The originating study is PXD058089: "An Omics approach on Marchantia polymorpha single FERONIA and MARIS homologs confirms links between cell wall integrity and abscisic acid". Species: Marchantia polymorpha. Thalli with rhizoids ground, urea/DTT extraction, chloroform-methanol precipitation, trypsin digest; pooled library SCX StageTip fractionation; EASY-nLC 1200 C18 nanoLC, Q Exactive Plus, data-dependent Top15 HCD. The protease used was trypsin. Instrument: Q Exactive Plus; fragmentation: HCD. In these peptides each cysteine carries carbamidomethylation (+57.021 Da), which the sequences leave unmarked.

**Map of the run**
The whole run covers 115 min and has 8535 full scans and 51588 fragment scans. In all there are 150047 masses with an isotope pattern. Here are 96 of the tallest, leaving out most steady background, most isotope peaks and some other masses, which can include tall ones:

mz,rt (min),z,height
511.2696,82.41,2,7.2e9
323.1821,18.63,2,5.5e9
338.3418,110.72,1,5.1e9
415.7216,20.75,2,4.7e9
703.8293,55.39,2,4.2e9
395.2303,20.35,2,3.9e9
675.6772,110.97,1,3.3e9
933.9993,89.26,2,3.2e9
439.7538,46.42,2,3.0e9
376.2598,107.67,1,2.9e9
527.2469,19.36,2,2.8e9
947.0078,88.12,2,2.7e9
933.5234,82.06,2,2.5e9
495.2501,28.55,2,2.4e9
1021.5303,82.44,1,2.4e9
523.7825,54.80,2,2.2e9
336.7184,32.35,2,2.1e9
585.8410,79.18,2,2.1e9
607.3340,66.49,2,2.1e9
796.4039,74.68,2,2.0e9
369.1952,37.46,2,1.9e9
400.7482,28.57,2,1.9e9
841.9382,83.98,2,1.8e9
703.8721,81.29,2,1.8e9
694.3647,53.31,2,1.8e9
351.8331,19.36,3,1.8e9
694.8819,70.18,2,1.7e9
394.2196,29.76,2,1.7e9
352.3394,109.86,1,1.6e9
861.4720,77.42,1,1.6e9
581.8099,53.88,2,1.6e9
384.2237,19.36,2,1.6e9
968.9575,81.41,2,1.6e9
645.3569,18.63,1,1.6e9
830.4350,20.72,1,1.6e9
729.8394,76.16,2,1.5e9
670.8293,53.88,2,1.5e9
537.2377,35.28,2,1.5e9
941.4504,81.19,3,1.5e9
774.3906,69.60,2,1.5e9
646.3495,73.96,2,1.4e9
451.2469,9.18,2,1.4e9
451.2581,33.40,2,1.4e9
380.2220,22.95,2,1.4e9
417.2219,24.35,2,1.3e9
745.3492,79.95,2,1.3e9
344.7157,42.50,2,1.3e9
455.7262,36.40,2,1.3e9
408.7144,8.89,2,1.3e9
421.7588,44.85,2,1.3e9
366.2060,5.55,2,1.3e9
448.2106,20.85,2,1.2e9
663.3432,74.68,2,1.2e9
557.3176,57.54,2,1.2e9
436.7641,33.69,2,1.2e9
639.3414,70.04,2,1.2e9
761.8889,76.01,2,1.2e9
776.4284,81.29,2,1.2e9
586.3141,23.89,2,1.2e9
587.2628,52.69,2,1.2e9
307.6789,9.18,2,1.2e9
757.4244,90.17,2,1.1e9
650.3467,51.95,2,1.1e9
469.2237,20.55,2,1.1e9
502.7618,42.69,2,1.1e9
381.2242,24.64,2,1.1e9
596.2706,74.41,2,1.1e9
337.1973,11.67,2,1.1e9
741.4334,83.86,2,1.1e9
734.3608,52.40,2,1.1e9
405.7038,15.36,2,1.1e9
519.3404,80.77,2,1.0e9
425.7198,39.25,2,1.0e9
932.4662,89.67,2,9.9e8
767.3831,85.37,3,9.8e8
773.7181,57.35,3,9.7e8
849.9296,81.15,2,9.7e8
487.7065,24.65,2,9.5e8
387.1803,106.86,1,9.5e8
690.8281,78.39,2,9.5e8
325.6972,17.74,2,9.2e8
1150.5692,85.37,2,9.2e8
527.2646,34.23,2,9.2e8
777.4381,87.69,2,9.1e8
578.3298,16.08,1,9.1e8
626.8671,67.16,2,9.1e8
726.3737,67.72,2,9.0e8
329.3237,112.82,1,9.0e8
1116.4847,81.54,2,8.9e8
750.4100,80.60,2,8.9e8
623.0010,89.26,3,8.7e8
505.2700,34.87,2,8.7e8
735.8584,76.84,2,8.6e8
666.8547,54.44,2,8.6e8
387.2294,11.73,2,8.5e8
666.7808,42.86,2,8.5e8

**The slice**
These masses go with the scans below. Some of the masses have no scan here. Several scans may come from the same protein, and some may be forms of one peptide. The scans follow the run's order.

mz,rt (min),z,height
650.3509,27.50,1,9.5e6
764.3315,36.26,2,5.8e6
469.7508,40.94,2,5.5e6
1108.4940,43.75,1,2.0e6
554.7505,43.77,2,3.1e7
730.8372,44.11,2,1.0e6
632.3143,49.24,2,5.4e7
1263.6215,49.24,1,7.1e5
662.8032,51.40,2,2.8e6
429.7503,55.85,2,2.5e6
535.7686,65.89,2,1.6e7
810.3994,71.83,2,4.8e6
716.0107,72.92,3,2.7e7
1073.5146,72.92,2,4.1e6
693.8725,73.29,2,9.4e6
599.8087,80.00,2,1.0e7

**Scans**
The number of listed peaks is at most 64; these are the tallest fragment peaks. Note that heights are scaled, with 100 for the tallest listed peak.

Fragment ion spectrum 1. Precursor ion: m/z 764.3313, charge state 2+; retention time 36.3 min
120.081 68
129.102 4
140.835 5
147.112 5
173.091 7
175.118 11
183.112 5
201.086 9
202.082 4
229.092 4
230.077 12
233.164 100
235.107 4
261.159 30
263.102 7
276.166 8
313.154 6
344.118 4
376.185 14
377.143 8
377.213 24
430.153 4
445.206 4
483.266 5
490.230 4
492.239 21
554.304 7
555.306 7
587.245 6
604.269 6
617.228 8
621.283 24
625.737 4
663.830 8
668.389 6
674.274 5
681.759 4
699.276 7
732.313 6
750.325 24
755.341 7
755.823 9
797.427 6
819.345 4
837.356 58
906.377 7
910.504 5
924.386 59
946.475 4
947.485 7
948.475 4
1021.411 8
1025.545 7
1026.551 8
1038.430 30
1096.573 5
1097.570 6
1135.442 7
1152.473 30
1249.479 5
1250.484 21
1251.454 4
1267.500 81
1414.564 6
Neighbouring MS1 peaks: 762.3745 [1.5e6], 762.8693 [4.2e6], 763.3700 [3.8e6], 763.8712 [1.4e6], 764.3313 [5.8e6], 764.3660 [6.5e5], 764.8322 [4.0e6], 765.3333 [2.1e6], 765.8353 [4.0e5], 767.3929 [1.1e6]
ID: LFDNNSSEEDTTR
Certainty: 0.99
Identified fragments:
175.12 → y1
276.17 → y2
377.21 → y3
492.24 → y4
621.28 → y5
750.33 → y6
837.36 → y7
924.39 → y8
1038.43 → y9
1152.47 → y10
1267.50 → y11
1414.56 → y12
261.16 → b2
376.19 → b3
490.23 → b4
604.27 → b5
732.31 → y6-H2O
819.35 → y7-H2O
906.38 → y8-H2O
1021.41 → y9-NH3
1135.44 → y10-NH3
1249.48 → y11-H2O
1250.48 → y11-NH3
625.74 → y11-NH3(2+)
699.28 → y12-NH3(2+)
587.25 → b5-NH3
674.27 → b6-NH3
233.16 → a2
755.82 → precursor-NH3(2+)
202.08 → internal NS
229.09 → internal NN
230.08 → internal DN
235.11 → internal FD-CO
263.10 → internal FD
344.12 → internal DNN
377.14 → internal FDN
120.08 → Imm-F

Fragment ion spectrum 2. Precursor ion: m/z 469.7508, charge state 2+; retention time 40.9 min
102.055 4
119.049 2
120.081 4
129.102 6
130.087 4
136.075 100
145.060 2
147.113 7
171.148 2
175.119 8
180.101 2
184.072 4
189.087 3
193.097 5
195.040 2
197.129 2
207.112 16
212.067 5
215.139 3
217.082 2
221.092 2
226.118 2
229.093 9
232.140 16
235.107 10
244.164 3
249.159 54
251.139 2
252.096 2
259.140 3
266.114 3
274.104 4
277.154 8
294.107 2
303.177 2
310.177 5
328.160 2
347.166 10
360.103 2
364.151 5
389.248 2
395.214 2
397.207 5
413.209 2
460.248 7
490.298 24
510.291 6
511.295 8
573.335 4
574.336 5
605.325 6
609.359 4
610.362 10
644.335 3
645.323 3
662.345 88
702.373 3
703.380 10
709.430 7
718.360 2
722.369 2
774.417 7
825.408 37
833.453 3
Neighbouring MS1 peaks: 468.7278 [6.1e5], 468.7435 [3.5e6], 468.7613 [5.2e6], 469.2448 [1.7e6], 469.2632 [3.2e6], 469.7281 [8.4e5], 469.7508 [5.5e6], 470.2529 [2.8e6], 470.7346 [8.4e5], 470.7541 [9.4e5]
ID: LYGDTLTR
Certainty: 0.99
Identified fragments:
175.12 → y1
389.25 → y3
490.30 → y4
605.33 → y5
662.35 → y6
825.41 → y7
413.21 → y7(2+)
277.15 → b2
644.34 → y6-H2O
645.32 → b6-H2O
249.16 → a2
189.09 → internal DT-CO
193.10 → internal YG-CO
197.13 → internal TL-H2O
215.14 → internal TL
217.08 → internal DT
221.09 → internal YG
274.10 → internal GDT
136.08 → Imm-Y

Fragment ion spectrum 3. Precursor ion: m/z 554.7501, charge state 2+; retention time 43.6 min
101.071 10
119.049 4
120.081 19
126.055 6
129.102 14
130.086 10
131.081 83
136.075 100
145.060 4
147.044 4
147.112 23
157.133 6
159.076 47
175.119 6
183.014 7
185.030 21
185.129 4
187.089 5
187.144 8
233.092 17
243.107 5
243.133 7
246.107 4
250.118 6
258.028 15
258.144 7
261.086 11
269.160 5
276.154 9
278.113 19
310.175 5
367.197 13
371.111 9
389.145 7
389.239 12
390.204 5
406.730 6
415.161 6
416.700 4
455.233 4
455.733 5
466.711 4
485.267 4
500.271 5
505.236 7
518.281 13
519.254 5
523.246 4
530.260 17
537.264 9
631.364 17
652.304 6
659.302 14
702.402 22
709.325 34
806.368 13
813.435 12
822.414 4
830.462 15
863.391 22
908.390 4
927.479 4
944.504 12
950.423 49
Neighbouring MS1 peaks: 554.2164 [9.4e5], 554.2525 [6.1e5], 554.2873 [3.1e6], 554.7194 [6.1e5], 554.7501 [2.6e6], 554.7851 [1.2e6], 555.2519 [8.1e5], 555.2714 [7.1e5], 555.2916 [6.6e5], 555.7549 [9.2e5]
ID: SASGFEYGYK
Certainty: 0.99
Identified fragments:
147.11 → y1
310.18 → y2
367.20 → y3
530.26 → y4
659.30 → y5
806.37 → y6
863.39 → y7
950.42 → y8
159.08 → b2
246.11 → b3
129.10 → y1-H2O
130.09 → y1-NH3
466.71 → y8-H2O(2+)
131.08 → a2
145.06 → internal SG
120.08 → Imm-F
136.08 → Imm-Y

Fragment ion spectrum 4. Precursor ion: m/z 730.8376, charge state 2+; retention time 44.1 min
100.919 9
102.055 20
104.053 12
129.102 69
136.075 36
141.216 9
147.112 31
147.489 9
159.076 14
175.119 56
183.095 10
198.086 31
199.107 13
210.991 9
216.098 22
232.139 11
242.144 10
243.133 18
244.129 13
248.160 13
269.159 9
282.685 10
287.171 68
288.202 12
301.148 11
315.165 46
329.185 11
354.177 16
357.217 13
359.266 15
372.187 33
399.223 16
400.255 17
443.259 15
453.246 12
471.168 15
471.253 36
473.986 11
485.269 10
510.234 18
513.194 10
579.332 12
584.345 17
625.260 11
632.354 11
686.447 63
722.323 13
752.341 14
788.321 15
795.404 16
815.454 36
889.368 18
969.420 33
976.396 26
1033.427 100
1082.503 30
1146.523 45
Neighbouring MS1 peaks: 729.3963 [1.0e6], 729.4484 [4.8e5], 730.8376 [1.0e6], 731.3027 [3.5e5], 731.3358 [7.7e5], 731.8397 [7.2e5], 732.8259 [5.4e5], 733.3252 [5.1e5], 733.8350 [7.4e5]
ID: ASGVLGSTYDSM[Oxidation]TR
Certainty: 0.99
Identified fragments:
175.12 → y1
510.23 → y4
625.26 → y5
788.32 → y6
889.37 → y7
976.40 → y8
1033.43 → y9
159.08 → b2
216.10 → b3
315.17 → b4
485.27 → b6
969.42 → y9-CH4SO
1082.50 → y10-CH4SO
198.09 → b3-H2O
287.17 → a4
722.32 → precursor-NH3(2+)
244.13 → internal SGV
104.05 → Imm-M
136.08 → Imm-Y

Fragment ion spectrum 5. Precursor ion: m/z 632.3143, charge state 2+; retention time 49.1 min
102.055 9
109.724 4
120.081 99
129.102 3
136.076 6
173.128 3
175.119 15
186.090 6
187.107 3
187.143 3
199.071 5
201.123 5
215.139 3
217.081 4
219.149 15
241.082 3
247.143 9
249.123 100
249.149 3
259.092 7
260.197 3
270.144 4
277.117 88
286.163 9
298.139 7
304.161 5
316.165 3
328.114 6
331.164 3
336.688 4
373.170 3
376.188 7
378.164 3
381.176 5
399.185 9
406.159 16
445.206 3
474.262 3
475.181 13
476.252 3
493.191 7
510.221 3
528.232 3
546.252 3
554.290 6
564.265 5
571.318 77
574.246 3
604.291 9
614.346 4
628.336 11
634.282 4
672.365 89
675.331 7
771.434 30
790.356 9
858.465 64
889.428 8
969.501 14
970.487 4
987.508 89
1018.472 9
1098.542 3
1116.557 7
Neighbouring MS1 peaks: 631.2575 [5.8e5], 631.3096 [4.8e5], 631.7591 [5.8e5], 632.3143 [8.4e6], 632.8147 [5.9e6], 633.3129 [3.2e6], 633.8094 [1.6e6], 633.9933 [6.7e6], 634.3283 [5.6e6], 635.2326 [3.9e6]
ID: FEESVTPAVER
Certainty: 0.99
Identified fragments:
175.12 → y1
304.16 → y2
474.26 → y4
571.32 → y5
286.16 → y5(2+)
672.37 → y6
336.69 → y6(2+)
771.43 → y7
858.47 → y8
987.51 → y9
1116.56 → y10
277.12 → b2
406.16 → b3
493.19 → b4
790.36 → b7
554.29 → y5-NH3
969.50 → y9-H2O
970.49 → y9-NH3
1098.54 → y10-H2O
475.18 → b4-H2O
574.25 → b5-H2O
249.12 → a2
378.16 → a3
173.13 → internal VT-CO
187.11 → internal SV
199.07 → internal ES-H2O
201.12 → internal VT
217.08 → internal ES
241.08 → internal EE-H2O
259.09 → internal EE
270.14 → internal TPA
102.06 → Imm-E
120.08 → Imm-F

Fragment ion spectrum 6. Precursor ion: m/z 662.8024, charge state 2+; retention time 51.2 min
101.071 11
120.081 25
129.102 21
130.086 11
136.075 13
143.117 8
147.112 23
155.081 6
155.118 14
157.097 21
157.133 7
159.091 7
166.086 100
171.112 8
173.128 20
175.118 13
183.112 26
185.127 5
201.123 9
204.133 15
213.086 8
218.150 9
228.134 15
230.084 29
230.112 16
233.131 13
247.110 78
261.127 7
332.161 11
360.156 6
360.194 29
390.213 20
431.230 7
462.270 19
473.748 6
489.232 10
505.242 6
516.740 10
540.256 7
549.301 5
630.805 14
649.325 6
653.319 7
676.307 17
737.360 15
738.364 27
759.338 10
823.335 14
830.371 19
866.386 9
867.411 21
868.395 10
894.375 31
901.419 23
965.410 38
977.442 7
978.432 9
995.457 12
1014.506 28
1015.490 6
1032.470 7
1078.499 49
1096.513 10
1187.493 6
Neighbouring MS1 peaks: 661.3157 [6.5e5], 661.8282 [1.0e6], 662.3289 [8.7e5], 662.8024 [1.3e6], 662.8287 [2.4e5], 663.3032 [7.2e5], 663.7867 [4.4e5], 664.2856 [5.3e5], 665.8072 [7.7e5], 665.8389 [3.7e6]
ID: VM[Oxidation]LAAM[Oxidation]GNDWGK
Certainty: 0.99
Identified fragments:
147.11 → y1
204.13 → y2
390.21 → y3
505.24 → y4
676.31 → y6
823.34 → y7
894.38 → y8
965.41 → y9
1078.50 → y10
247.11 → b2
360.19 → b3
431.23 → b4
129.10 → y1-H2O
130.09 → y1-NH3
759.34 → y7-CH4SO
830.37 → y8-CH4SO
901.42 → y9-CH4SO
183.11 → b2-CH4SO
630.81 → precursor-CH4SO(2+)
332.16 → internal M[Oxidation]LA
159.09 → Imm-W

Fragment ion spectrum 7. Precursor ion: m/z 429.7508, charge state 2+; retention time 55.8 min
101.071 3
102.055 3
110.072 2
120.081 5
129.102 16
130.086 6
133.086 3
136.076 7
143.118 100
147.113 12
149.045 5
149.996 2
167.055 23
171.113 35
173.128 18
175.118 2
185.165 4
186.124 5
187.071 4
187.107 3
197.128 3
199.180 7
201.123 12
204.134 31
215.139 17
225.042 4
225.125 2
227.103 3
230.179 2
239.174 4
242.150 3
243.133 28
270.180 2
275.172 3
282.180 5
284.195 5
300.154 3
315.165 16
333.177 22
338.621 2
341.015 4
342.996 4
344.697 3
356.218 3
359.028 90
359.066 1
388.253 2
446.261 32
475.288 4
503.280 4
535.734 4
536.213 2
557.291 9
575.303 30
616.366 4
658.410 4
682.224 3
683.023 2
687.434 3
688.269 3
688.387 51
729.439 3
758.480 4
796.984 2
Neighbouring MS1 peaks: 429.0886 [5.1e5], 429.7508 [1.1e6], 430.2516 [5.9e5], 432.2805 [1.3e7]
ID: GLLEIEGK
Certainty: 0.99
Identified fragments:
147.11 → y1
204.13 → y2
333.18 → y3
446.26 → y4
575.30 → y5
688.39 → y6
344.70 → y6(2+)
171.11 → b2
284.20 → b3
129.10 → y1-H2O
130.09 → y1-NH3
186.12 → y2-H2O
187.11 → y2-NH3
315.17 → y3-H2O
557.29 → y5-H2O
143.12 → a2
187.07 → internal EG
215.14 → internal LE-CO
225.13 → internal LE-H2O
243.13 → internal LE
300.15 → internal IEG
356.22 → internal LLE
102.06 → Imm-E

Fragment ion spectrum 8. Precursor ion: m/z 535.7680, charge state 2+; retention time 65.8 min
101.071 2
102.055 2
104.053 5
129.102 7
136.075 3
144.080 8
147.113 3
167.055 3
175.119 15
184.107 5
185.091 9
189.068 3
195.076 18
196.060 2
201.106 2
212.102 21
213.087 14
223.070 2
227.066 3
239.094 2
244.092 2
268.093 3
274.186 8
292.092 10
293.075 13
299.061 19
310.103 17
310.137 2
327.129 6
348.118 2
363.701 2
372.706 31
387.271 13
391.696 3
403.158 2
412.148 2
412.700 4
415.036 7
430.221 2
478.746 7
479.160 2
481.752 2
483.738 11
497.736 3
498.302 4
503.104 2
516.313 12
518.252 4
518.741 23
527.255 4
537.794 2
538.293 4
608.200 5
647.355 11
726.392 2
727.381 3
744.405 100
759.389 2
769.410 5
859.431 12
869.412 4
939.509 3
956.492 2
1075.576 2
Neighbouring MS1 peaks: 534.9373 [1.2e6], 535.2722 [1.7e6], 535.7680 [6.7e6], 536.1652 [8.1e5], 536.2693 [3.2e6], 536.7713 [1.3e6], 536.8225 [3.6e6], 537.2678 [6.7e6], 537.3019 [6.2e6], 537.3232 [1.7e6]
ID: NPDPMELVR
Certainty: 0.99
Identified fragments:
175.12 → y1
274.19 → y2
387.27 → y3
516.31 → y4
647.36 → y5
744.41 → y6
372.71 → y6(2+)
859.43 → y7
430.22 → y7(2+)
956.49 → y8
478.75 → y8(2+)
212.10 → b2
327.13 → b3
498.30 → y4-H2O
726.39 → y6-H2O
727.38 → y6-NH3
363.70 → y6-H2O(2+)
195.08 → b2-NH3
310.10 → b3-NH3
184.11 → a2
527.26 → precursor-NH3(2+)
185.09 → internal PD-CO
213.09 → internal PD
310.14 → internal PDP
102.06 → Imm-E
104.05 → Imm-M

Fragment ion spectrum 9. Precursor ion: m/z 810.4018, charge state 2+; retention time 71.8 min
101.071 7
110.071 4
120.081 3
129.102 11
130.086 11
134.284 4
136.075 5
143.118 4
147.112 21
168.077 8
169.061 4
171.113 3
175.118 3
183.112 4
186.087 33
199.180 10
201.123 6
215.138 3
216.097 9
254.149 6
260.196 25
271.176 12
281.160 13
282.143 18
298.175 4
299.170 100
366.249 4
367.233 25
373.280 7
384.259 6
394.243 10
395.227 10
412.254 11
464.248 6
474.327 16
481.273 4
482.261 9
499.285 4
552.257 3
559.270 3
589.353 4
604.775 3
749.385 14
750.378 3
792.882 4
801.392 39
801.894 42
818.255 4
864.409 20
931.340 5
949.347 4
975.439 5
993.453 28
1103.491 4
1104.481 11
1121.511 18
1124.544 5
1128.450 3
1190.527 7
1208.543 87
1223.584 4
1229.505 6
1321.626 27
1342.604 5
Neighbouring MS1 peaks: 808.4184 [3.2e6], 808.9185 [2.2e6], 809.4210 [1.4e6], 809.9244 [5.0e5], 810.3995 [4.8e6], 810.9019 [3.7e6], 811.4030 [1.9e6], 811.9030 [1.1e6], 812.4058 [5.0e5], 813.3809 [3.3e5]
ID: QGLISQEDCDTILK
Certainty: 0.99
Identified fragments:
147.11 → y1
260.20 → y2
373.28 → y3
474.33 → y4
589.35 → y5
749.39 → y6
864.41 → y7
993.45 → y8
1121.51 → y9
1208.54 → y10
604.78 → y10(2+)
1321.63 → y11
186.09 → b2
299.17 → b3
412.25 → b4
499.29 → b5
129.10 → y1-H2O
130.09 → y1-NH3
975.44 → y8-H2O
1103.49 → y9-H2O
1104.48 → y9-NH3
552.26 → y9-H2O(2+)
1190.53 → y10-H2O
168.08 → b2-H2O
169.06 → b2-NH3
281.16 → b3-H2O
282.14 → b3-NH3
394.24 → b4-H2O
395.23 → b4-NH3
481.27 → b5-H2O
482.26 → b5-NH3
1128.45 → b10-H2O
1229.51 → b11-H2O
101.07 → a1
271.18 → a3
384.26 → a4
801.39 → precursor-H2O(2+)
143.12 → internal GL-CO
171.11 → internal GL
183.11 → internal IS-H2O
201.12 → internal IS
215.14 → internal TI
216.10 → internal SQ
801.89 → precursor-H2O(2+) isotope

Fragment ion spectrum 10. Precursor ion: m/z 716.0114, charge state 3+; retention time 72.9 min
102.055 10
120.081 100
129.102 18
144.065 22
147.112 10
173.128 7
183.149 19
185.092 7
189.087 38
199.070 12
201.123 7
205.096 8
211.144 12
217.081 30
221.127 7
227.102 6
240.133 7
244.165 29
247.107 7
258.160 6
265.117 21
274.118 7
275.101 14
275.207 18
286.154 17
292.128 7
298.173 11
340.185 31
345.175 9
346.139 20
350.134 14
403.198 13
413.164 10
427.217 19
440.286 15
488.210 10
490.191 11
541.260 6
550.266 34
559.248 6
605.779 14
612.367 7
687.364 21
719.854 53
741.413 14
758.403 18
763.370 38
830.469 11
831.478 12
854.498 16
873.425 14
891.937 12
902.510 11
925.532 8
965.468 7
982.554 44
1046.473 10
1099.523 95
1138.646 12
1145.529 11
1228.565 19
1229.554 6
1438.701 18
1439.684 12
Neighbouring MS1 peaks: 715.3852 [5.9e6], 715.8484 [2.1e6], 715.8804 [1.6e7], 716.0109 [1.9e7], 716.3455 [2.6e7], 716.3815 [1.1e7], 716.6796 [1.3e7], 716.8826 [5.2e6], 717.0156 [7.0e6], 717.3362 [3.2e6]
ID: DTFGSISPIEPEDAPEADKK
Certainty: 0.99
Identified fragments:
147.11 → y1
275.21 → y2
687.36 → y6
758.40 → y7
873.43 → y8
1099.52 → y10
550.27 → y10(2+)
1228.57 → y11
1438.70 → y13
719.85 → y13(2+)
763.37 → y14(2+)
891.94 → y17(2+)
965.47 → y18(2+)
217.08 → b2
129.10 → y1-H2O
541.26 → y10-H2O(2+)
605.78 → y11-H2O(2+)
199.07 → b2-H2O
346.14 → b3-H2O
490.19 → b5-H2O
189.09 → a2
173.13 → internal SI-CO
183.15 → internal PI-CO
185.09 → internal SP
201.12 → internal SI
205.10 → internal FG
211.14 → internal PI
227.10 → internal EP
274.12 → internal FGS-H2O
292.13 → internal FGS
298.17 → internal ISP
340.19 → internal PIE
345.18 → internal GSIS
413.16 → internal PEDA
427.22 → internal SPIE
102.06 → Imm-E
120.08 → Imm-F

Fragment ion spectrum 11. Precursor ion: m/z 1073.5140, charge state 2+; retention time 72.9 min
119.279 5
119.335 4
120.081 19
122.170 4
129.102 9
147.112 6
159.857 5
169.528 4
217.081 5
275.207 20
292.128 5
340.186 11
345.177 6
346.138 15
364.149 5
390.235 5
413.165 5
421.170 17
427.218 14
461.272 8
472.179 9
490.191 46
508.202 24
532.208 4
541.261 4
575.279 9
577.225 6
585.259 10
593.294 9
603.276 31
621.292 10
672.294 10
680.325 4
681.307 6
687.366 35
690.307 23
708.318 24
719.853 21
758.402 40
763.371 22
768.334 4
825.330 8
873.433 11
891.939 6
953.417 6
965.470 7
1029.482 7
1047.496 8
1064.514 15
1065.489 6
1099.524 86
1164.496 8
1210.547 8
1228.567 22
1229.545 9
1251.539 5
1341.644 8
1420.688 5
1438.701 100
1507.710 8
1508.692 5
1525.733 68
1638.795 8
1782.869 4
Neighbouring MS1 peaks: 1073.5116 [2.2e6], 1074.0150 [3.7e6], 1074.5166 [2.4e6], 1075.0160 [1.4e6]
Same neutral mass as scan 10, at another charge and at about the same time. The peaks in common include scan 10's y8, y10, y11, y13, y13(2+), y14(2+), y17(2+) and y18(2+).
ID: DTFGSISPIEPEDAPEADKK
Certainty: 0.99
Identified fragments:
147.11 → y1
275.21 → y2
390.24 → y3
461.27 → y4
687.37 → y6
758.40 → y7
873.43 → y8
1099.52 → y10
1228.57 → y11
1341.64 → y12
1438.70 → y13
719.85 → y13(2+)
1525.73 → y14
763.37 → y14(2+)
1782.87 → y17
891.94 → y17(2+)
965.47 → y18(2+)
217.08 → b2
364.15 → b3
421.17 → b4
508.20 → b5
621.29 → b6
708.32 → b7
1047.50 → b10
129.10 → y1-H2O
541.26 → y10-H2O(2+)
1210.55 → y11-H2O
1420.69 → y13-H2O
1507.71 → y14-H2O
346.14 → b3-H2O
490.19 → b5-H2O
603.28 → b6-H2O
690.31 → b7-H2O
1029.48 → b10-H2O
593.29 → a6
680.33 → a7
1064.51 → precursor-H2O(2+)
292.13 → internal FGS
340.19 → internal PIE
345.18 → internal GSIS
413.17 → internal PEDA
427.22 → internal SPIE
681.31 → internal PIEPED
120.08 → Imm-F

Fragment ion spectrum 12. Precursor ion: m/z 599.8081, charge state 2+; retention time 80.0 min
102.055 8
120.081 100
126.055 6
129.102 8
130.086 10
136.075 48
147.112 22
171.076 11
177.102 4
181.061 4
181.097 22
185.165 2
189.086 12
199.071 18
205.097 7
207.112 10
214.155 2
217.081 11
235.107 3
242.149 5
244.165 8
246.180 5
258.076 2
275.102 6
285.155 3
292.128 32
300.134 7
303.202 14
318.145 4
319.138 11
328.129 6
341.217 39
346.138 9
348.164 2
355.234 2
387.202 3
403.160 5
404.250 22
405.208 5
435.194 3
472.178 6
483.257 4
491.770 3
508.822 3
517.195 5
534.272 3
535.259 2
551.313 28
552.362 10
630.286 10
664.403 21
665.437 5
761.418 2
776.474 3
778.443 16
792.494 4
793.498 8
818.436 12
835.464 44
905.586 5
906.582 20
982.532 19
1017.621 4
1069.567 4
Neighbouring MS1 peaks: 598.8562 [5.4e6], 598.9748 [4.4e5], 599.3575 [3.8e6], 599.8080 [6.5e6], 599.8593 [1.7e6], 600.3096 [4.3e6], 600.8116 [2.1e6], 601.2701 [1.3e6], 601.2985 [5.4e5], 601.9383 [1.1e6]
ID: ESFGNLFTGVK
Certainty: 0.99
Identified fragments:
147.11 → y1
246.18 → y2
303.20 → y3
404.25 → y4
551.31 → y5
664.40 → y6
778.44 → y7
835.46 → y8
982.53 → y9
491.77 → y9(2+)
1069.57 → y10
217.08 → b2
129.10 → y1-H2O
130.09 → y1-NH3
761.42 → y7-NH3
818.44 → y8-NH3
483.26 → y9-NH3(2+)
199.07 → b2-H2O
346.14 → b3-H2O
403.16 → b4-H2O
630.29 → b6-H2O
102.06 → a1
189.09 → a2
177.10 → internal FG-CO
205.10 → internal FG
207.11 → internal SF-CO
235.11 → internal SF
285.16 → internal GNL
292.13 → internal SFG
319.14 → internal FGN
120.08 → Imm-F

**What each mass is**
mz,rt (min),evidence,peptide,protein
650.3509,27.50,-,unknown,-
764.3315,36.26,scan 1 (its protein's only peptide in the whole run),LFDNNSSEEDTTR,Protein EARLY FLOWERING 4 domain-containing protein (A0A176VY04) (rests on one peptide)
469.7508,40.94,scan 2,LYGDTLTR,Uncharacterized protein (A0A176VP60)
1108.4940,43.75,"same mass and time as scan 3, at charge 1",SASGFEYGYK,Uncharacterized protein (A0A176VP60)
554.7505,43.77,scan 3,SASGFEYGYK,Uncharacterized protein (A0A176VP60)
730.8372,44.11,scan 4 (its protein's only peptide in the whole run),ASGVLGSTYDSM[Oxidation]TR,F-box domain-containing protein (A0A176W5R2) (rests on one peptide)
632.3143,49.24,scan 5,FEESVTPAVER,argininosuccinate lyase (A0A176VFI1)
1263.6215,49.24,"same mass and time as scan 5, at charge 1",FEESVTPAVER,argininosuccinate lyase (A0A176VFI1)
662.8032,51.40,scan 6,VM[Oxidation]LAAM[Oxidation]GNDWGK,Uncharacterized protein (A0A176VP60)
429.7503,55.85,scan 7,GLLEIEGK,argininosuccinate lyase (A0A176VFI1)
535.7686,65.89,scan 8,NPDPMELVR,argininosuccinate lyase (A0A176VFI1)
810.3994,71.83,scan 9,QGLISQEDCDTILK,argininosuccinate lyase (A0A176VFI1)
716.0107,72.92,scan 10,DTFGSISPIEPEDAPEADKK,Uncharacterized protein (A0A176VP60)
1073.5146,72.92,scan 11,DTFGSISPIEPEDAPEADKK,Uncharacterized protein (A0A176VP60)
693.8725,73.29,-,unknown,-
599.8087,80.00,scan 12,ESFGNLFTGVK,Uncharacterized protein (A0A176VP60)

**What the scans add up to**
- Scans 2, 3, 6, 10, 11 and 12: 5 peptides of Uncharacterized protein (AXG93_939s1130, A0A176VP60). These scans cover residues 111-122, 124-131, 157-166 and 200-230 of its 230 residues.
- Scans 5, 7, 8 and 9: 4 peptides of argininosuccinate lyase (AXG93_1923s1120, A0A176VFI1). These scans cover residues 73-83, 112-133 and 349-357 of its 530 residues.